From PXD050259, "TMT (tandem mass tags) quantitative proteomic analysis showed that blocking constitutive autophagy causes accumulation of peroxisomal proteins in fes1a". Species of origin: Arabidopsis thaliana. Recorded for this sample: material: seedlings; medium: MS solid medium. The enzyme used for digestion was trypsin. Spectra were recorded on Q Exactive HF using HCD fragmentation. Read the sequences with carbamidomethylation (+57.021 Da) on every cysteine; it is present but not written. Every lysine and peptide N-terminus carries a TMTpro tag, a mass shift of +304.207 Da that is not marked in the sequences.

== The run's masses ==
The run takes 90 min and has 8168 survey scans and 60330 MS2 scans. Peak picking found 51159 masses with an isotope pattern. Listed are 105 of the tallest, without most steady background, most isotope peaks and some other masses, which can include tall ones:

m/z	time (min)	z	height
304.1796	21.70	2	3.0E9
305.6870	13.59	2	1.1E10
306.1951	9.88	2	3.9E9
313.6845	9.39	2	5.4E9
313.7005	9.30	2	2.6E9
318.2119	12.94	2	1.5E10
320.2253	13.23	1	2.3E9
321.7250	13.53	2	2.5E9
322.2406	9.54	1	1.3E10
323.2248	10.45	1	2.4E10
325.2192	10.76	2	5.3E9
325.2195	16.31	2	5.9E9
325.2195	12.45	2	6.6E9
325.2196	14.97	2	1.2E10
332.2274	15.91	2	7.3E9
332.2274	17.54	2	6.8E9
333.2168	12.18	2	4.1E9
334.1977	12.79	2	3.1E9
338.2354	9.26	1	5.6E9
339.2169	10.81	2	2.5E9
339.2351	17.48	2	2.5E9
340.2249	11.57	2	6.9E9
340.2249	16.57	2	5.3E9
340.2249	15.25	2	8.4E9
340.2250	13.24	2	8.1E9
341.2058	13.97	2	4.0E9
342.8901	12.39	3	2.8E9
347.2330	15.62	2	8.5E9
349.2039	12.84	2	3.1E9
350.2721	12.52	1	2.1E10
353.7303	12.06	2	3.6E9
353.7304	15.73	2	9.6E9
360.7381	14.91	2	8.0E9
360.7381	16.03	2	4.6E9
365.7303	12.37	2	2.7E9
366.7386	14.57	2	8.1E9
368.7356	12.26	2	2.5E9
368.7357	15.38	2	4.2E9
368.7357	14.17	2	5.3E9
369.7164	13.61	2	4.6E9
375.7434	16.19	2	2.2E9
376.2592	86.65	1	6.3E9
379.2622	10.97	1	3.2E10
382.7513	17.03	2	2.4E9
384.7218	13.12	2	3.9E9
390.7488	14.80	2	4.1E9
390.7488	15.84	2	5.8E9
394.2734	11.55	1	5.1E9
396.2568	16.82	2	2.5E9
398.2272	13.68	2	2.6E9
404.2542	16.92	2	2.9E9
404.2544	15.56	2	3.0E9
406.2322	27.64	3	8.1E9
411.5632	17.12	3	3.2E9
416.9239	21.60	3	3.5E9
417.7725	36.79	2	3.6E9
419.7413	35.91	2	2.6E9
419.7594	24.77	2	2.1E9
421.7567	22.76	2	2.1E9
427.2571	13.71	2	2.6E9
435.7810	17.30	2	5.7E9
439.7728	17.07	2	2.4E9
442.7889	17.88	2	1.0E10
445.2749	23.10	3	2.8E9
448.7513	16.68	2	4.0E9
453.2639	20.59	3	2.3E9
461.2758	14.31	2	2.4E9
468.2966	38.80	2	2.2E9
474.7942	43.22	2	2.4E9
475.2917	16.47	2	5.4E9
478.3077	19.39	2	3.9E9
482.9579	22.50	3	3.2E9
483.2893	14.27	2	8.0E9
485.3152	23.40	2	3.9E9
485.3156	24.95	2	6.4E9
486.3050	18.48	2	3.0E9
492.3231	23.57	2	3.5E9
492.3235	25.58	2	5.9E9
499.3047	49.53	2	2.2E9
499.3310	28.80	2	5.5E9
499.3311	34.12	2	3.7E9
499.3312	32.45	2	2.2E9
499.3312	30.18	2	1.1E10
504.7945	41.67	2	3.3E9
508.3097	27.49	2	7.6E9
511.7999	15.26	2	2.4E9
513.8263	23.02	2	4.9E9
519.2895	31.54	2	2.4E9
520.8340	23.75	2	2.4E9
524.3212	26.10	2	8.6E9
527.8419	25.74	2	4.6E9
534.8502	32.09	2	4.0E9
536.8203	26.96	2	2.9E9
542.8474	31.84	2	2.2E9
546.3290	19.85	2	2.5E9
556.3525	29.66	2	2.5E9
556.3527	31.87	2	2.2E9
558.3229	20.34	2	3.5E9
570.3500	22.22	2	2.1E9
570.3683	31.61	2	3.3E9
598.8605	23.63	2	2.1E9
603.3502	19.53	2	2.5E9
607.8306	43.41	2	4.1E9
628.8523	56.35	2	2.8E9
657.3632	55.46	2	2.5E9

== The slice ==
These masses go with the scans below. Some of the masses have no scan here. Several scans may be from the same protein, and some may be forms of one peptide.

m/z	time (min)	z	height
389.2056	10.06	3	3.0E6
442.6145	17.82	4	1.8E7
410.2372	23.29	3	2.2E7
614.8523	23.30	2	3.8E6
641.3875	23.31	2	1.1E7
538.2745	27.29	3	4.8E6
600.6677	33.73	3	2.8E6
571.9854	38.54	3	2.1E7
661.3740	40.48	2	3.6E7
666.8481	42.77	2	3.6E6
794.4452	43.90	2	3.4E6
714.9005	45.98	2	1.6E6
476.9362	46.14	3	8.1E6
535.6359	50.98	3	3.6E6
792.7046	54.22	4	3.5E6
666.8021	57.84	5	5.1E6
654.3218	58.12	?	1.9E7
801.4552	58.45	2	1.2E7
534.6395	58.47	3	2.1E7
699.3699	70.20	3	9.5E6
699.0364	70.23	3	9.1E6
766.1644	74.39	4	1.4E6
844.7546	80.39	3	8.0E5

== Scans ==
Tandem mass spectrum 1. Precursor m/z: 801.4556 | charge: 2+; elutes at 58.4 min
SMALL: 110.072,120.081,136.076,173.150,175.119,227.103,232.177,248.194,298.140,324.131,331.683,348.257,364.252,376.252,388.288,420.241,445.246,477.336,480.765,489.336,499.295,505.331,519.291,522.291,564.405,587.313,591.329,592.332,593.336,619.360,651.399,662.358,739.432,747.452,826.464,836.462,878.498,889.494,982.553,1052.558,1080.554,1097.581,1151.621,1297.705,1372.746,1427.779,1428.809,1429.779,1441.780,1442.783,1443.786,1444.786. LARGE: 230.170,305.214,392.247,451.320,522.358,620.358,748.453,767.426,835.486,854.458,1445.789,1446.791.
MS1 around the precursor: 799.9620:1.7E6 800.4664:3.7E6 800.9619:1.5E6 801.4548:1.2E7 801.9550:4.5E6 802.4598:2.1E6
Rank 1: SLDFSPEAK
Posterior probability: 99%
From: Patellin-2 (PATL2, Q56ZI2)
Explained peaks:
- b3, 620.36
- y4, 748.45
- y1, 451.32
- b5, 854.46
- b1, 392.25
- y2, 522.36
- intact tag, 305.21
- b4, 767.43
- y5, 835.49
- y6, 982.55
- b7, 1080.55
- b2, 505.33
- a5, 826.46
- a4, 739.43
- a1, 364.25
- y7, 1097.58
- a2, 477.34
- y3, 651.40
- a7, 1052.56
- PE internal, 227.10
- PEA internal, 298.14
- Imm-F, 120.08

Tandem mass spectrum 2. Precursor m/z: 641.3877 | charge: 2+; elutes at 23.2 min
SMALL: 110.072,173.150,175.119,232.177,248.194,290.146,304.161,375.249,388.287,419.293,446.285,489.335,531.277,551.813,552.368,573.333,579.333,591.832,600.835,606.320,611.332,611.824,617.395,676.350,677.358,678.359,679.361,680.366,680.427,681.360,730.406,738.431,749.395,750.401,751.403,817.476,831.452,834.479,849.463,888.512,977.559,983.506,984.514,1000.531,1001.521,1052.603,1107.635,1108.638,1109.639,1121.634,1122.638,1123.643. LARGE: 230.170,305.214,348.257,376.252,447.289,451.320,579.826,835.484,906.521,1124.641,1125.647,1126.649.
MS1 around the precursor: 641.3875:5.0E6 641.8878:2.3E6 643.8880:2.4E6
Rank 1: AAPGETK
Posterior probability: 98%
From: Patellin-2 (PATL2, Q56ZI2)
Explained peaks:
- b1, 376.25
- y5, 835.48
- b2, 447.29
- y6, 906.52
- y1, 451.32
- intact tag, 305.21
- a1, 348.26
- y2, 552.37
- b5, 730.41
- a2, 419.29
- y4, 738.43
- b6, 831.45
- y5-18, 817.48
- y6-18, 888.51

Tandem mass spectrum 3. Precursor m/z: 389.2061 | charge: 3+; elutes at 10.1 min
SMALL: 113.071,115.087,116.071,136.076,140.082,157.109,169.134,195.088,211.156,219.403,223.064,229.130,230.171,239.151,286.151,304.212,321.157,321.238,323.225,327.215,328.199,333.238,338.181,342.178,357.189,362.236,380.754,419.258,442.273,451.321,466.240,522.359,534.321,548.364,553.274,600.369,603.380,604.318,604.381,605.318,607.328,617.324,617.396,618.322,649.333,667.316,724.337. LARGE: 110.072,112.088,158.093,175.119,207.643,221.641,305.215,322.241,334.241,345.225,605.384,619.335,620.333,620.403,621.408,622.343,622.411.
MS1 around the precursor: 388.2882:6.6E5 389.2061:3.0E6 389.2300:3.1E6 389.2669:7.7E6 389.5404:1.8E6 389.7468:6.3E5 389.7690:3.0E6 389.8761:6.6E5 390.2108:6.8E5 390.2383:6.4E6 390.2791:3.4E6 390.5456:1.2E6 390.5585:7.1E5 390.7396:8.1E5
Rank 1: HGNSGAYR
Posterior probability: 99%
From: peptidylprolyl isomerase (AT9943_LOCUS5403, A0A7G2E4T5)
Explained peaks:
- Imm-H, 110.07
- y1, 175.12
- intact tag, 305.22
- b1(2+), 221.64
- y1-17, 158.09
- Imm-R-17, 112.09
- Imm-Y, 136.08
- y5, 553.27
- y1-18, 157.11
- y4, 466.24
- y7, 724.34
- b4-17(2+), 342.18
- y2-17, 321.16
- y2, 338.18
- b1, 442.27
- y6, 667.32

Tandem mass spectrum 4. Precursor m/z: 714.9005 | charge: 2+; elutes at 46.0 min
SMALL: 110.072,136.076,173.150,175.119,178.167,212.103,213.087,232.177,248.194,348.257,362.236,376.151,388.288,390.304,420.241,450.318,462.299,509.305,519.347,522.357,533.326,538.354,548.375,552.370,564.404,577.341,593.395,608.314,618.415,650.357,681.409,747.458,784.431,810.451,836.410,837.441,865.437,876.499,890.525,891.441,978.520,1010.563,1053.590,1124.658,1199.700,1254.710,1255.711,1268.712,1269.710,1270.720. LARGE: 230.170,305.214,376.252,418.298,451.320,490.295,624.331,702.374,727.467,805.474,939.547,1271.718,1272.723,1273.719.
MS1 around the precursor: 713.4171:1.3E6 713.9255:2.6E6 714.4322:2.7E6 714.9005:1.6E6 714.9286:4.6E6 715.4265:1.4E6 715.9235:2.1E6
Rank 1: GFDPDAAK
Posterior probability: 99%
From: Protein SUPPRESSOR OF QUENCHING 1, chloroplastic (SOQ1, Q8VZ10)
Explained peaks:
- y1, 451.32
- b3, 624.33
- intact tag, 305.21
- y5, 805.47
- y3, 593.40
- b5, 836.41
- y2, 522.36
- b1, 362.24
- b2, 509.31

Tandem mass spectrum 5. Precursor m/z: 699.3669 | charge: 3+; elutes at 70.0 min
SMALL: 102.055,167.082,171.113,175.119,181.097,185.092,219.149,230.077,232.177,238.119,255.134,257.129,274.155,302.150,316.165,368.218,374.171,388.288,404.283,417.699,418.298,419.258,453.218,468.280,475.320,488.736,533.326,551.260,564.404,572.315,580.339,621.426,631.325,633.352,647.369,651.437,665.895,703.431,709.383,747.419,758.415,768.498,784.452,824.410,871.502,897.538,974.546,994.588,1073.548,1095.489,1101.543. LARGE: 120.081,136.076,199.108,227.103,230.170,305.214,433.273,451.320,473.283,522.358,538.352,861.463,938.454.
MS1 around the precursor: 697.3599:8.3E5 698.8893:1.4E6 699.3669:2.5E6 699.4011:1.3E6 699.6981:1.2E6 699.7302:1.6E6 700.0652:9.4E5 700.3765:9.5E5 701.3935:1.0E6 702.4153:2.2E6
Rank 1: QFEDNYPEFVAK isolated at M+1
Posterior probability: 90%
From: Patellin-2 (PATL2, Q56ZI2)
Explained peaks:
- y1, 451.32
- Imm-Y, 136.08
- y2, 522.36
- Imm-F, 120.08
- b5, 938.45
- b1, 433.27
- intact tag, 305.21
- b4, 824.41
- y3, 621.43
- b2, 580.34
- PEF internal, 374.17
- Imm-E, 102.06
- b3, 709.38
- y4, 768.50
- y5, 897.54
- y6, 994.59

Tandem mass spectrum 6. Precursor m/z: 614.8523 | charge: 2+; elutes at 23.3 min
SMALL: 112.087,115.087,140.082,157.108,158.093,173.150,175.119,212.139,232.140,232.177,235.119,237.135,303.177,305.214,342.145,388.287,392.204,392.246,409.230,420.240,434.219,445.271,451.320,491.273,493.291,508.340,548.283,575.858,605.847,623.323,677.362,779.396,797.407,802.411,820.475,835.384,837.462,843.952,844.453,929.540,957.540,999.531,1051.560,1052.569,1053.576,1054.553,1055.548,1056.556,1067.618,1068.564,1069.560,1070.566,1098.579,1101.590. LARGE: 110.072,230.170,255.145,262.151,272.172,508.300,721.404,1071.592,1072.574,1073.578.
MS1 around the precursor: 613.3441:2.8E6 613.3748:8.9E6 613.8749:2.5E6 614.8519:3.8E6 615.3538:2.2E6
Rank 1: STLDVHPR
Posterior probability: 99%
From: Outer envelope pore protein 37, chloroplastic (OEP37, O80565)
Explained peaks:
- y4, 508.30
- b4, 721.40
- Imm-H, 110.07
- y2, 272.17
- y2-17, 255.15
- y1, 175.12
- intact tag, 305.21
- b5, 820.48
- y3, 409.23
- y1-17, 158.09
- y3-17, 392.20
- VH internal, 237.14
- b1, 392.25
- Imm-R-17, 112.09
- y4-17, 491.27
- a6, 929.54
- HP internal, 235.12
- b6, 957.54
- y5, 623.32
- precursor-18(2+), 605.85
- y7, 837.46
- y1-18, 157.11
- b2, 493.29

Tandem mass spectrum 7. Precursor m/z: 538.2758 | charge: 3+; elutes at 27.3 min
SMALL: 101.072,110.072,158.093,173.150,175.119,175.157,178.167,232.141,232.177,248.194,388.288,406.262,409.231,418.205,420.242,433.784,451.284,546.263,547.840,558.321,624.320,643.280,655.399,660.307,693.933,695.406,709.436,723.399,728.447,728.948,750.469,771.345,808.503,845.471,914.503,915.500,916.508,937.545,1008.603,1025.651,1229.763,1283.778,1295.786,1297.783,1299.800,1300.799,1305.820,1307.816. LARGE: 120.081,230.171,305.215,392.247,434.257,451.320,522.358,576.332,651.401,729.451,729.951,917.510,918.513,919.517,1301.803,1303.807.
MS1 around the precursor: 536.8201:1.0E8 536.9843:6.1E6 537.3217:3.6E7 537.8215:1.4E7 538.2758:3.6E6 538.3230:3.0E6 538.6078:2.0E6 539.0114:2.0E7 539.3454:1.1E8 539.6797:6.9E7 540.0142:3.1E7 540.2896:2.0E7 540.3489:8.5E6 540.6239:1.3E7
Rank 1: SPSFTQNQGEGR isolated at M+1
Posterior probability: 99%
From: Protein SUPPRESSOR OF QUENCHING 1, chloroplastic (SOQ1, Q8VZ10)
Explained peaks:
- Imm-F, 120.08
- intact tag, 305.22
- b1, 392.25
- b3, 576.33
- y1, 175.12
- b3-18, 558.32
- y6, 660.31
- y2, 232.14
- y4, 418.21
- y7-17, 771.35
- b4, 723.40
- y1-17, 158.09
- Imm-Q, 101.07
- a4, 695.41
- y6-17, 643.28
- y5, 546.26

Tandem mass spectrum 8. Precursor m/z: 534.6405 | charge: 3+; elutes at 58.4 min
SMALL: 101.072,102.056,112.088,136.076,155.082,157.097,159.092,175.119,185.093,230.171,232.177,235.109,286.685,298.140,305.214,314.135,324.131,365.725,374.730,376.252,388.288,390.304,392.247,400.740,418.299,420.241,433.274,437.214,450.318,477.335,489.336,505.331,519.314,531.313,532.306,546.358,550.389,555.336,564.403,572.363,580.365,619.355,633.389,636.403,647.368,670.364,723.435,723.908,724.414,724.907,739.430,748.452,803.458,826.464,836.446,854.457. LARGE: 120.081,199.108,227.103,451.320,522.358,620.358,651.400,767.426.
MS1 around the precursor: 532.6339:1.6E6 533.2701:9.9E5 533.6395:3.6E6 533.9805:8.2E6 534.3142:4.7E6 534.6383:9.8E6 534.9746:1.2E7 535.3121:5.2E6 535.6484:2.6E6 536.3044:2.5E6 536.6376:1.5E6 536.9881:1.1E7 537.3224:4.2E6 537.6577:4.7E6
The same neutral mass as scan 1, in a different charge state and at about the same time. Recurring here: that scan's b2, b3, b4, b5, y1, y2, y3 and y4.
Rank 1: SLDFSPEAK
Posterior probability: 99%
From: Patellin-2 (PATL2, Q56ZI2)
Explained peaks:
- b3, 620.36
- Imm-F, 120.08
- y1, 451.32
- y2, 522.36
- PE-28 internal, 199.11
- y3, 651.40
- PE internal, 227.10
- b4, 767.43
- b1, 392.25
- intact tag, 305.21
- y4, 748.45
- y4(2+), 374.73
- b2, 505.33
- b5, 854.46
- b5-18, 836.45
- Imm-E, 102.06
- a4, 739.43
- y3-18, 633.39
- a5, 826.46
- SP internal, 185.09
- PEA internal, 298.14
- SP-28 internal, 157.10
- FS internal, 235.11
- a2, 477.34
- y4-18(2+), 365.73
- SPE internal, 314.14

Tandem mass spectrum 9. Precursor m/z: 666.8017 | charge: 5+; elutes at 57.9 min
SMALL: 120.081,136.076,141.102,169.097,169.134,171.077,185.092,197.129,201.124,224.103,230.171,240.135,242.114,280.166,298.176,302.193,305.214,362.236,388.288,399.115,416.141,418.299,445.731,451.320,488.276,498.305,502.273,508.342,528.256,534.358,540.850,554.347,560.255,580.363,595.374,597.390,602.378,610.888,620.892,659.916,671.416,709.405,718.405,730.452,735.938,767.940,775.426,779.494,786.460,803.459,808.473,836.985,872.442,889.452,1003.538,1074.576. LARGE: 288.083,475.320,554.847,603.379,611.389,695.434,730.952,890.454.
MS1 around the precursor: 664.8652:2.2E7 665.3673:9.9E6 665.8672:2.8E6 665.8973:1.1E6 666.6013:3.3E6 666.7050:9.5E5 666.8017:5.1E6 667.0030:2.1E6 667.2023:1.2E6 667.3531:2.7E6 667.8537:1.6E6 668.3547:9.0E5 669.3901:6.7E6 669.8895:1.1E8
Rank 1: KEEILPAAPVTTETKVEEK isolated at M+1
Posterior probability: 99%
From: Patellin-2 (PATL2, Q56ZI2)
Explained peaks:
- b5(2+), 611.39
- b4(2+), 554.85
- b8(2+), 730.95
- b7(2+), 695.43
- y1, 451.32
- b3(2+), 498.31
- intact tag, 305.21
- y2, 580.36
- y9(2+), 836.99
- y3, 709.41
- y6(2+), 671.42
- PAA internal, 240.14
- y4, 808.47
- b6(2+), 659.92
- PVT internal, 298.18
- b5-18(2+), 602.38
- y8(2+), 786.46
- PVT-18 internal, 280.17
- y7(2+), 735.94
- y5(2+), 620.89

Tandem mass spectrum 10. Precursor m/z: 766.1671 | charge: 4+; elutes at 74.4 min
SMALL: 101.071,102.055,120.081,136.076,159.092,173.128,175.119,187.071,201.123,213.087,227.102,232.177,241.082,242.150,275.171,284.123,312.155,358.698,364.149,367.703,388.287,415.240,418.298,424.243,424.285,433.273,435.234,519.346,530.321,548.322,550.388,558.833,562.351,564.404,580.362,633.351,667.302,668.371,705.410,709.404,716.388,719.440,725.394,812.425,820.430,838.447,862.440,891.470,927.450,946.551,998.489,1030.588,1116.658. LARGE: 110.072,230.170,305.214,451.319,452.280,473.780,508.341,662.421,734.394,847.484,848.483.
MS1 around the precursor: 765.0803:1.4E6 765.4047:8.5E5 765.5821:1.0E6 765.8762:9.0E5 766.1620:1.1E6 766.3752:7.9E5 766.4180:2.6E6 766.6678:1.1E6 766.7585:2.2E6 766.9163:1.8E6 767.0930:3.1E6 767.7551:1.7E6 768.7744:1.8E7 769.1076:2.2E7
Rank 1: FPLGEISLQEKDEEEEEK
Posterior probability: 90%
From: Outer envelope pore protein 37, chloroplastic (OEP37, O80565)
Explained peaks:
- y1, 451.32
- b1, 452.28
- b5, 848.48
- intact tag, 305.21
- b3, 662.42
- b4, 719.44
- Imm-F, 120.08
- Imm-E, 102.06
- y4-18, 820.43
- y2, 580.36
- y3, 709.40
- b7-18, 1030.59
- Imm-Q, 101.07
- y2-18, 562.35
- y4, 838.45
- a1, 424.29
Probable co-eluting peptide: ITADDAPGETWHMVFSHQGEIPYR (4+, m/z 766.12): y1 175.12, y3 435.23, b2 519.35, y4 548.32, b4 705.41, y7 862.44, b6 891.47

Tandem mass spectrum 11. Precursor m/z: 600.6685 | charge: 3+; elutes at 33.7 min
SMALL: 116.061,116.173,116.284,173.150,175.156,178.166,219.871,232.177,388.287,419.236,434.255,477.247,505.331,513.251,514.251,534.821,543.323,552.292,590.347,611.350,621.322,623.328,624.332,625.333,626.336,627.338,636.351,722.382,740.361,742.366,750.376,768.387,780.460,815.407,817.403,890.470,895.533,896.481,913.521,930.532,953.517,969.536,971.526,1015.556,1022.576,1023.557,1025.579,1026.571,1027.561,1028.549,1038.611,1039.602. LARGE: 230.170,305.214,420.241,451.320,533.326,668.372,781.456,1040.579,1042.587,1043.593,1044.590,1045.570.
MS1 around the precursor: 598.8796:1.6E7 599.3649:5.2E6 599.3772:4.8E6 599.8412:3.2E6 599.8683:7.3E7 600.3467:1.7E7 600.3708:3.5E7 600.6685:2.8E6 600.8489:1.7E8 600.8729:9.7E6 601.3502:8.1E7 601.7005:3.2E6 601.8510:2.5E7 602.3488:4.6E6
Rank 1: none found

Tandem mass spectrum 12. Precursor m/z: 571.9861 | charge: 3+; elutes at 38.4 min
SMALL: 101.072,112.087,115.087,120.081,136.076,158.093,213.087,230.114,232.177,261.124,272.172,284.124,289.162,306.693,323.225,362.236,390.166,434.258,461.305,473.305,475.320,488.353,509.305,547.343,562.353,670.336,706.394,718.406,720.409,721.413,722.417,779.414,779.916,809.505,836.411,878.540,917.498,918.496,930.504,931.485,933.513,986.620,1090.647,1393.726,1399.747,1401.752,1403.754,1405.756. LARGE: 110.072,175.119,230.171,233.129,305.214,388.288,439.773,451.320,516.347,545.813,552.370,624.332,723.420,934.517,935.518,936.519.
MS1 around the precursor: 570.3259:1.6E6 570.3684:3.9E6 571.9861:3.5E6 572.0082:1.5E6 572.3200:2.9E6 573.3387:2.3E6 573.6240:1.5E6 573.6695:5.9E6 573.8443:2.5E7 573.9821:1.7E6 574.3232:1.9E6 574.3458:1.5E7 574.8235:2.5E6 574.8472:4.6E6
Against scan 4, this peptide measures about 285.15 Da heavier. Shared peaks include that scan's b1, b2, b3 and b5. Shifted by that mass: that scan's y3 to 878.54 (y5 here).
Rank 1: GFDPDAAKER
Posterior probability: 98%
From: Protein SUPPRESSOR OF QUENCHING 1, chloroplastic (SOQ1, Q8VZ10)
Explained peaks:
- b3, 624.33
- y7(2+), 545.81
- y1, 175.12
- y5(2+), 439.77
- intact tag, 305.21
- b5, 836.41
- b1, 362.24
- Imm-F, 120.08
- b2, 509.31
- y5, 878.54
- Imm-R-17, 112.09
- y1-17, 158.09
- PDA internal, 284.12

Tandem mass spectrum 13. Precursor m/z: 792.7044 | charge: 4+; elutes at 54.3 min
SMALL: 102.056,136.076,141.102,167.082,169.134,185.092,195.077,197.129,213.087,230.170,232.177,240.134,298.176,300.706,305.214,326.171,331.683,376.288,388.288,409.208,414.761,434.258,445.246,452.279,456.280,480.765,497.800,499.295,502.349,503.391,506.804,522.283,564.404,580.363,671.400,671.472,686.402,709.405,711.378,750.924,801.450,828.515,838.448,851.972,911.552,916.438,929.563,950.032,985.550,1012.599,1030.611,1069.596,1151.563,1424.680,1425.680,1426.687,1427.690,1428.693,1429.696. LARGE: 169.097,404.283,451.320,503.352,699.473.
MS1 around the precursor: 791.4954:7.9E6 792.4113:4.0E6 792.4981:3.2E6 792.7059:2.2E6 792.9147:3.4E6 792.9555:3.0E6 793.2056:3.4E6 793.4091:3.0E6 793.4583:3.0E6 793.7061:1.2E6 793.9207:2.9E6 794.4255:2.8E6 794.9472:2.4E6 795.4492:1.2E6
Rank 1: VVPVETTPAAPVTTETKEEEK
Posterior probability: 99%
From: Patellin-2 (PATL2, Q56ZI2)
Explained peaks:
- b2, 503.35
- y1, 451.32
- b1, 404.28
- PA internal, 169.10
- b4, 699.47
- y11(2+), 950.03
- PAA internal, 240.13
- VP-28 internal, 169.13
- b5, 828.52
- VP internal, 197.13
- intact tag, 305.21
- PA-28 internal, 141.10
- PVE internal, 326.17
- Imm-E, 102.06
- y9(2+), 851.97
- b6-18, 911.55
- y14(2+), 1069.60
- y2, 580.36
- y4, 838.45
- y6(2+), 686.40
- b7, 1030.61
- a1, 376.29
- PVT internal, 298.18
- y3, 709.41
- y8(2+), 801.45
- b7-18, 1012.60
- b6, 929.56
- y12(2+), 985.55
- y7(2+), 750.92

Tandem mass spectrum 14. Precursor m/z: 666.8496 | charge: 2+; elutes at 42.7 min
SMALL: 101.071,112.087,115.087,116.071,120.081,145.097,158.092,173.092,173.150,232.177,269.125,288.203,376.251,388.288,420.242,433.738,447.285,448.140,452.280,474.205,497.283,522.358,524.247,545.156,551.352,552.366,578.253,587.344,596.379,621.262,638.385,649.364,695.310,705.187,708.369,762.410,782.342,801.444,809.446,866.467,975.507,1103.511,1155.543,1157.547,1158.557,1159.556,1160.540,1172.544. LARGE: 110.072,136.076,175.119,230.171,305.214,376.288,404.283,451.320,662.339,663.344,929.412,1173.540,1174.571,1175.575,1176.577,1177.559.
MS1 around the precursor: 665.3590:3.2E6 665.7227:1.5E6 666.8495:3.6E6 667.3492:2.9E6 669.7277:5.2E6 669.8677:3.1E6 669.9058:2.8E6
Rank 1: VFSGNGYER
Posterior probability: 99%
From: Protein SUPPRESSOR OF QUENCHING 1, chloroplastic (SOQ1, Q8VZ10)
Explained peaks:
- y1, 175.12
- intact tag, 305.21
- Imm-Y, 136.08
- b1, 404.28
- a1, 376.29
- y8, 929.41
- y1-17, 158.09
- b6, 866.47
- Imm-F, 120.08
- b2, 551.35
- Imm-R-17, 112.09
- y4, 524.25
- y7, 782.34
- b3, 638.39
- y6, 695.31
- y5-17, 621.26
- b5, 809.45

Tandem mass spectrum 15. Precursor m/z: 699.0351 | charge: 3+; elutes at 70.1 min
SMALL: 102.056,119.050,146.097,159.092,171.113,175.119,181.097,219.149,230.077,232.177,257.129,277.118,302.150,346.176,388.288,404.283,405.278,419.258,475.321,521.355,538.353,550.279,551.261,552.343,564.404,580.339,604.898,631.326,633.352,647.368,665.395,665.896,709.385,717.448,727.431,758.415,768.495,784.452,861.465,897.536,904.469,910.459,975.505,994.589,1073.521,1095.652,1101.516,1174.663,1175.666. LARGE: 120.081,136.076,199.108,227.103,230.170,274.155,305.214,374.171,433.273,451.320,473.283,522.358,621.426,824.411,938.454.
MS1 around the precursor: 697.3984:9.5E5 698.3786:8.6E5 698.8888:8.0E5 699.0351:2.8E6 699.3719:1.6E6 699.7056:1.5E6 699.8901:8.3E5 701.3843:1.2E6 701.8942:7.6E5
Rank 1: QFEDNYPEFVAK
Posterior probability: 99%
From: Patellin-2 (PATL2, Q56ZI2)
Explained peaks:
- y2, 522.36
- y1, 451.32
- Imm-Y, 136.08
- PE internal, 227.10
- Imm-F, 120.08
- b5, 938.45
- b1, 433.27
- PE-28 internal, 199.11
- b4, 824.41
- y3, 621.43
- PEF internal, 374.17
- intact tag, 305.21
- b2, 580.34
- b6, 1101.52
- b3, 709.39
- y4, 768.50
- a6, 1073.52
- Imm-E, 102.06
- y5, 897.54
- y6, 994.59
- a5, 910.46
- VA internal, 171.11
- FE internal, 277.12
- a1, 405.28
- DN internal, 230.08
- a2, 552.34

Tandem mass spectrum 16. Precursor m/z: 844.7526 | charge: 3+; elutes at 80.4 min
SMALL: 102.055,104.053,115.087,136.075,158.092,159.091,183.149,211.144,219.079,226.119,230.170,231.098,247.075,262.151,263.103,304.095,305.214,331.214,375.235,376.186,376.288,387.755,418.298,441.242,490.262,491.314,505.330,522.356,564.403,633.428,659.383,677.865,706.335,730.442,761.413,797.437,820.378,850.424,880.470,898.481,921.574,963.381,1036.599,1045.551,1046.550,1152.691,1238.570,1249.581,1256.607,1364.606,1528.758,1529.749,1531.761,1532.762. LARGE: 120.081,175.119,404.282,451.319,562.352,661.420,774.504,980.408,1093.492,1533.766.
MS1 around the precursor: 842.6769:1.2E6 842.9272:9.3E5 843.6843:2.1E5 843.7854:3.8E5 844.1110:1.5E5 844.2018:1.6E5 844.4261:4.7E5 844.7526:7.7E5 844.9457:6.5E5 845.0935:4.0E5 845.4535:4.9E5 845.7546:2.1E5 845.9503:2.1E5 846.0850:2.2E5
Rank 1: VSAVLFDMDGVLCNSEDLSR isolated at M+1
Posterior probability: 99%
From: Protein SUPPRESSOR OF QUENCHING 1, chloroplastic (SOQ1, Q8VZ10)
Explained peaks:
- b4, 661.42
- Imm-F, 120.08
- b5, 774.50
- b3, 562.35
- y9, 1093.49
- y8, 980.41
- b1, 404.28
- y1, 175.12
- y3, 375.24
- b7, 1036.60
- y7, 820.38
- Imm-M, 104.05
- intact tag, 305.21
- LFD internal, 376.19
- y11, 1249.58
- y4, 490.26
- y6, 706.34
- y2, 262.15
- FD internal, 263.10
- b6, 921.57
- b2, 491.31
- DM internal, 247.08
- y12, 1364.61
- a4, 633.43
- Imm-E, 102.06
- a1, 376.29
- y8-17, 963.38
- MDG internal, 304.10
- DM-28 internal, 219.08
- y1-17, 158.09

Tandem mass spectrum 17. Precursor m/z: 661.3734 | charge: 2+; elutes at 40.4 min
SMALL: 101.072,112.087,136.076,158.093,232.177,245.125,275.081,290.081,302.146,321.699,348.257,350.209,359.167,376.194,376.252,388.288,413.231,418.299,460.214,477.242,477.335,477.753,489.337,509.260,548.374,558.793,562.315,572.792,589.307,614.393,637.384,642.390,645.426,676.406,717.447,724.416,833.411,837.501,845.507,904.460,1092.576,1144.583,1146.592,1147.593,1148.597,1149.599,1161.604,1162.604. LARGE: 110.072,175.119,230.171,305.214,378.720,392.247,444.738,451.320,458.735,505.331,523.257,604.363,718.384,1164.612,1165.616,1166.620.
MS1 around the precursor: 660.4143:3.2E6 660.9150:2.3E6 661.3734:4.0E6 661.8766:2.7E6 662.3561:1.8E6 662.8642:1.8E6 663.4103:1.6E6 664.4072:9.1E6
Rank 1: ALDLQTGGSR
Posterior probability: 99%
From: Protein SUPPRESSOR OF QUENCHING 1, chloroplastic (SOQ1, Q8VZ10)
Explained peaks:
- y7, 718.38
- b3, 604.36
- y1, 175.12
- intact tag, 305.21
- b1, 376.25
- y1-17, 158.09
- Imm-R-17, 112.09
- b4, 717.45
- a1, 348.26
- y5, 477.24
- y4, 376.19
- y8, 833.41
- y4-17, 359.17
- Imm-Q, 101.07
- y5-17, 460.21
- b2, 489.34
- b5, 845.51
- y2-17, 245.13
- y3-17, 302.15

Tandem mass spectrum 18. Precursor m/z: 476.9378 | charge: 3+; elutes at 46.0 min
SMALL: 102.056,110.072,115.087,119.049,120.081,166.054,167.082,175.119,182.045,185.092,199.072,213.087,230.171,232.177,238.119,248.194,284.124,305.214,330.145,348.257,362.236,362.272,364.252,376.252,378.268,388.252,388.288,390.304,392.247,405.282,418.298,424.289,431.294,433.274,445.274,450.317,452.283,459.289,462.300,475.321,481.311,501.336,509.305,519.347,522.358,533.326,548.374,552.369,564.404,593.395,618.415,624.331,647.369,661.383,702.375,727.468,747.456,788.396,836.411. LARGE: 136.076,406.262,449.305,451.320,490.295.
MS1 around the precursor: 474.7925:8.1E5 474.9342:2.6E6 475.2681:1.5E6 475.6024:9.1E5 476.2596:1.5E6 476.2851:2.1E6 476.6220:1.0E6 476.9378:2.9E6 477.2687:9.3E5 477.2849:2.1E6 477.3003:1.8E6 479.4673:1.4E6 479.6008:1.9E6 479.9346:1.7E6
The same neutral mass as scan 4, at another charge and at about the same time. Shared peaks include that scan's b1, b2, b3, b5, y1, y2 and y3.
Rank 1: GFDPDAAK
Posterior probability: 98%
From: Protein SUPPRESSOR OF QUENCHING 1, chloroplastic (SOQ1, Q8VZ10)
Explained peaks:
- y1, 451.32
- b3, 624.33
- intact tag, 305.21
- b1, 362.24
- y2, 522.36
- b2, 509.31
- b5, 836.41
- Imm-F, 120.08
- y3, 593.40
- a2, 481.31

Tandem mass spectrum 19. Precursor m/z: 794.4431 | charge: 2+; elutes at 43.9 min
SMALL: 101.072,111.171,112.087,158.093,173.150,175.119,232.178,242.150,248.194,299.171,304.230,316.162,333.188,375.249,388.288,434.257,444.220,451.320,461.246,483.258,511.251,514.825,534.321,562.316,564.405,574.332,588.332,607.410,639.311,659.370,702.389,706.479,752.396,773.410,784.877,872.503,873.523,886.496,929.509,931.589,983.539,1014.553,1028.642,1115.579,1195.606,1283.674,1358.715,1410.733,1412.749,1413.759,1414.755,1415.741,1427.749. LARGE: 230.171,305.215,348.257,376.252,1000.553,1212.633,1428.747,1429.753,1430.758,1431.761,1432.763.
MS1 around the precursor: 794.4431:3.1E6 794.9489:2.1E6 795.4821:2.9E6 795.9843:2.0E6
Rank 1: APDAGGLQLQGTR
Posterior probability: 99%
From: Protein SUPPRESSOR OF QUENCHING 1, chloroplastic (SOQ1, Q8VZ10)
Explained peaks:
- y10, 1000.55
- b1, 376.25
- y12, 1212.63
- a1, 348.26
- intact tag, 305.22
- y1, 175.12
- b3, 588.33
- b6, 773.41
- y9, 929.51
- b12+i, 1414.76
- b7, 886.50
- b12, 1413.76
- y4, 461.25
- b8, 1014.55
- y5, 574.33
- y1-17, 158.09
- LQ internal, 242.15
- b4, 659.37
- Imm-Q, 101.07
- y3, 333.19
- y11, 1115.58
- y8, 872.50
- y4-17, 444.22
- GLQ internal, 299.17
- PDAGGL internal, 511.25
- y12-17, 1195.61
- y3-17, 316.16
- y6, 702.39
- Imm-R-17, 112.09

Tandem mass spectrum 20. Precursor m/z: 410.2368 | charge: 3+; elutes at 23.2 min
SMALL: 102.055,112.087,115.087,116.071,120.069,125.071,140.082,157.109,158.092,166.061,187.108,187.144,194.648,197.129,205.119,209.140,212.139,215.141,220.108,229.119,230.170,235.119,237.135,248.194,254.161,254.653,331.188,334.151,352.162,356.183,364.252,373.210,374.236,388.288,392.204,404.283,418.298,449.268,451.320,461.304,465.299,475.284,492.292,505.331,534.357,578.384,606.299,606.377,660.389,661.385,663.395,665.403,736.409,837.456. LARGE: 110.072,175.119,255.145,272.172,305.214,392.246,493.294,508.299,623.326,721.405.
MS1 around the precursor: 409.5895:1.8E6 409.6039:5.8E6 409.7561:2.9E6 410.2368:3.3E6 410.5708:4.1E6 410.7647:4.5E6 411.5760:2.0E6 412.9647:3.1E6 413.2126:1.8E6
The same neutral mass as scan 6, in a different charge state and at about the same time. Shared peaks include scan 6's b1, b2, b4, y1, y2, y4, y5 and y7.
Rank 1: STLDVHPR
Posterior probability: 99%
From: Outer envelope pore protein 37, chloroplastic (OEP37, O80565)
Explained peaks:
- Imm-H, 110.07
- y2, 272.17
- y1, 175.12
- b2, 493.29
- b1, 392.25
- b4, 721.41
- y4, 508.30
- y5, 623.33
- intact tag, 305.21
- y2-17, 255.15
- y3(2+), 205.12
- b2-18, 475.28
- VH internal, 237.14
- a2, 465.30
- DVH internal, 352.16
- y1-17, 158.09
- HP internal, 235.12
- b3, 606.38
- Imm-R-17, 112.09
- a1, 364.25
- VH-28 internal, 209.14
- y2-18, 254.16
- y6, 736.41
- TL internal, 215.14
- y3-17, 392.20
- TL-18 internal, 197.13
- y7, 837.46
- y4(2+), 254.65
- y5-17, 606.30
- a3, 578.38
- TL-28 internal, 187.14
- LD internal, 229.12
- y1-18, 157.11

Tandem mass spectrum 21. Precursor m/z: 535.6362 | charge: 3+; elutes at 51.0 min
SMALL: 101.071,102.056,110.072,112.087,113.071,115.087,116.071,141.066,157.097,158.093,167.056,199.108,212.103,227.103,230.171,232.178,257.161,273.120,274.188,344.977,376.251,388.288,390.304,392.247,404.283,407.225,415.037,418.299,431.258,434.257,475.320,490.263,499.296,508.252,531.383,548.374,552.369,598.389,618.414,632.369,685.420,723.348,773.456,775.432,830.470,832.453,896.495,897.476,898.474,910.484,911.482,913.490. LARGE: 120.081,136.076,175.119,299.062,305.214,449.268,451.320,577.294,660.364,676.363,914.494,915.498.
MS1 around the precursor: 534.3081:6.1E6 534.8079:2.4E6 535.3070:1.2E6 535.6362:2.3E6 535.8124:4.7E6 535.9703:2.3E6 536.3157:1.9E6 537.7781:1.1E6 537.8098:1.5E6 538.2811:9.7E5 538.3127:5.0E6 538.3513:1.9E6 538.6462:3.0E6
Rank 1: SGPNLGVVSSEVR
Posterior probability: 99%
From: Mediator of RNA polymerase II transcription subunit 18 (MED18, Q9SJZ6)
Explained peaks:
- y1, 175.12
- b4, 660.36
- b2, 449.27
- y6, 676.36
- y5, 577.29
- intact tag, 305.21
- y8, 832.45
- y2, 274.19
- b1, 392.25
- b6, 830.47
- y1-17, 158.09
- Imm-E, 102.06
- Imm-R-17, 112.09
- y7, 775.43
- y2-17, 257.16
- a4, 632.37
- y4, 490.26
- b2-18, 431.26

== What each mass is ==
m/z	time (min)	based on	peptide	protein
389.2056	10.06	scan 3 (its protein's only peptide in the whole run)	HGNSGAYR	peptidylprolyl isomerase (A0A7G2E4T5) (rests on one peptide)
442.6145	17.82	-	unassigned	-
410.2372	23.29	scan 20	STLDVHPR	OEP37
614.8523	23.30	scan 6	STLDVHPR	OEP37
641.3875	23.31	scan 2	AAPGETK	PATL2
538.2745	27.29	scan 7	SPSFTQNQGEGR isolated at M+1	SOQ1
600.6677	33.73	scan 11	unassigned	-
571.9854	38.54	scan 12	GFDPDAAKER	SOQ1
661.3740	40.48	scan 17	ALDLQTGGSR	SOQ1
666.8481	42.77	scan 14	VFSGNGYER	SOQ1
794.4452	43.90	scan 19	APDAGGLQLQGTR	SOQ1
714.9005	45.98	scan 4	GFDPDAAK	SOQ1
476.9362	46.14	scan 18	GFDPDAAK	SOQ1
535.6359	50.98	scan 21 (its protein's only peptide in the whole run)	SGPNLGVVSSEVR	MED18 (rests on one peptide)
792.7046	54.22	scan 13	VVPVETTPAAPVTTETKEEEK	PATL2
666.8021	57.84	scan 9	KEEILPAAPVTTETKVEEK isolated at M+1	PATL2
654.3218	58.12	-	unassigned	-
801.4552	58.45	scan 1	SLDFSPEAK	PATL2
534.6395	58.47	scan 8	SLDFSPEAK	PATL2
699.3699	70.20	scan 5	QFEDNYPEFVAK isolated at M+1	PATL2
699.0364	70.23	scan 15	QFEDNYPEFVAK	PATL2
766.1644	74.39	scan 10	FPLGEISLQEKDEEEEEK	OEP37
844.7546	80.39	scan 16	VSAVLFDMDGVLCNSEDLSR isolated at M+1	SOQ1

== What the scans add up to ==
- Scans 1, 2, 5, 8, 9, 13 and 15: 5 peptides of Patellin-2 (PATL2, Q56ZI2). These scans cover residues 211-250, 264-270, 464-472 and 502-513 of its 683 residues.
- Scans 4, 7, 12, 14, 16, 17, 18 and 19: 7 peptides of Protein SUPPRESSOR OF QUENCHING 1, chloroplastic (SOQ1, Q8VZ10). These scans cover residues 74-93, 135-144, 365-376, 718-726, 765-774 and 1043-1055 of its 1055 residues.
- Scans 6, 10 and 20: 2 peptides of Outer envelope pore protein 37, chloroplastic (OEP37, O80565). These scans cover residues 122-129 and 175-192 of its 343 residues.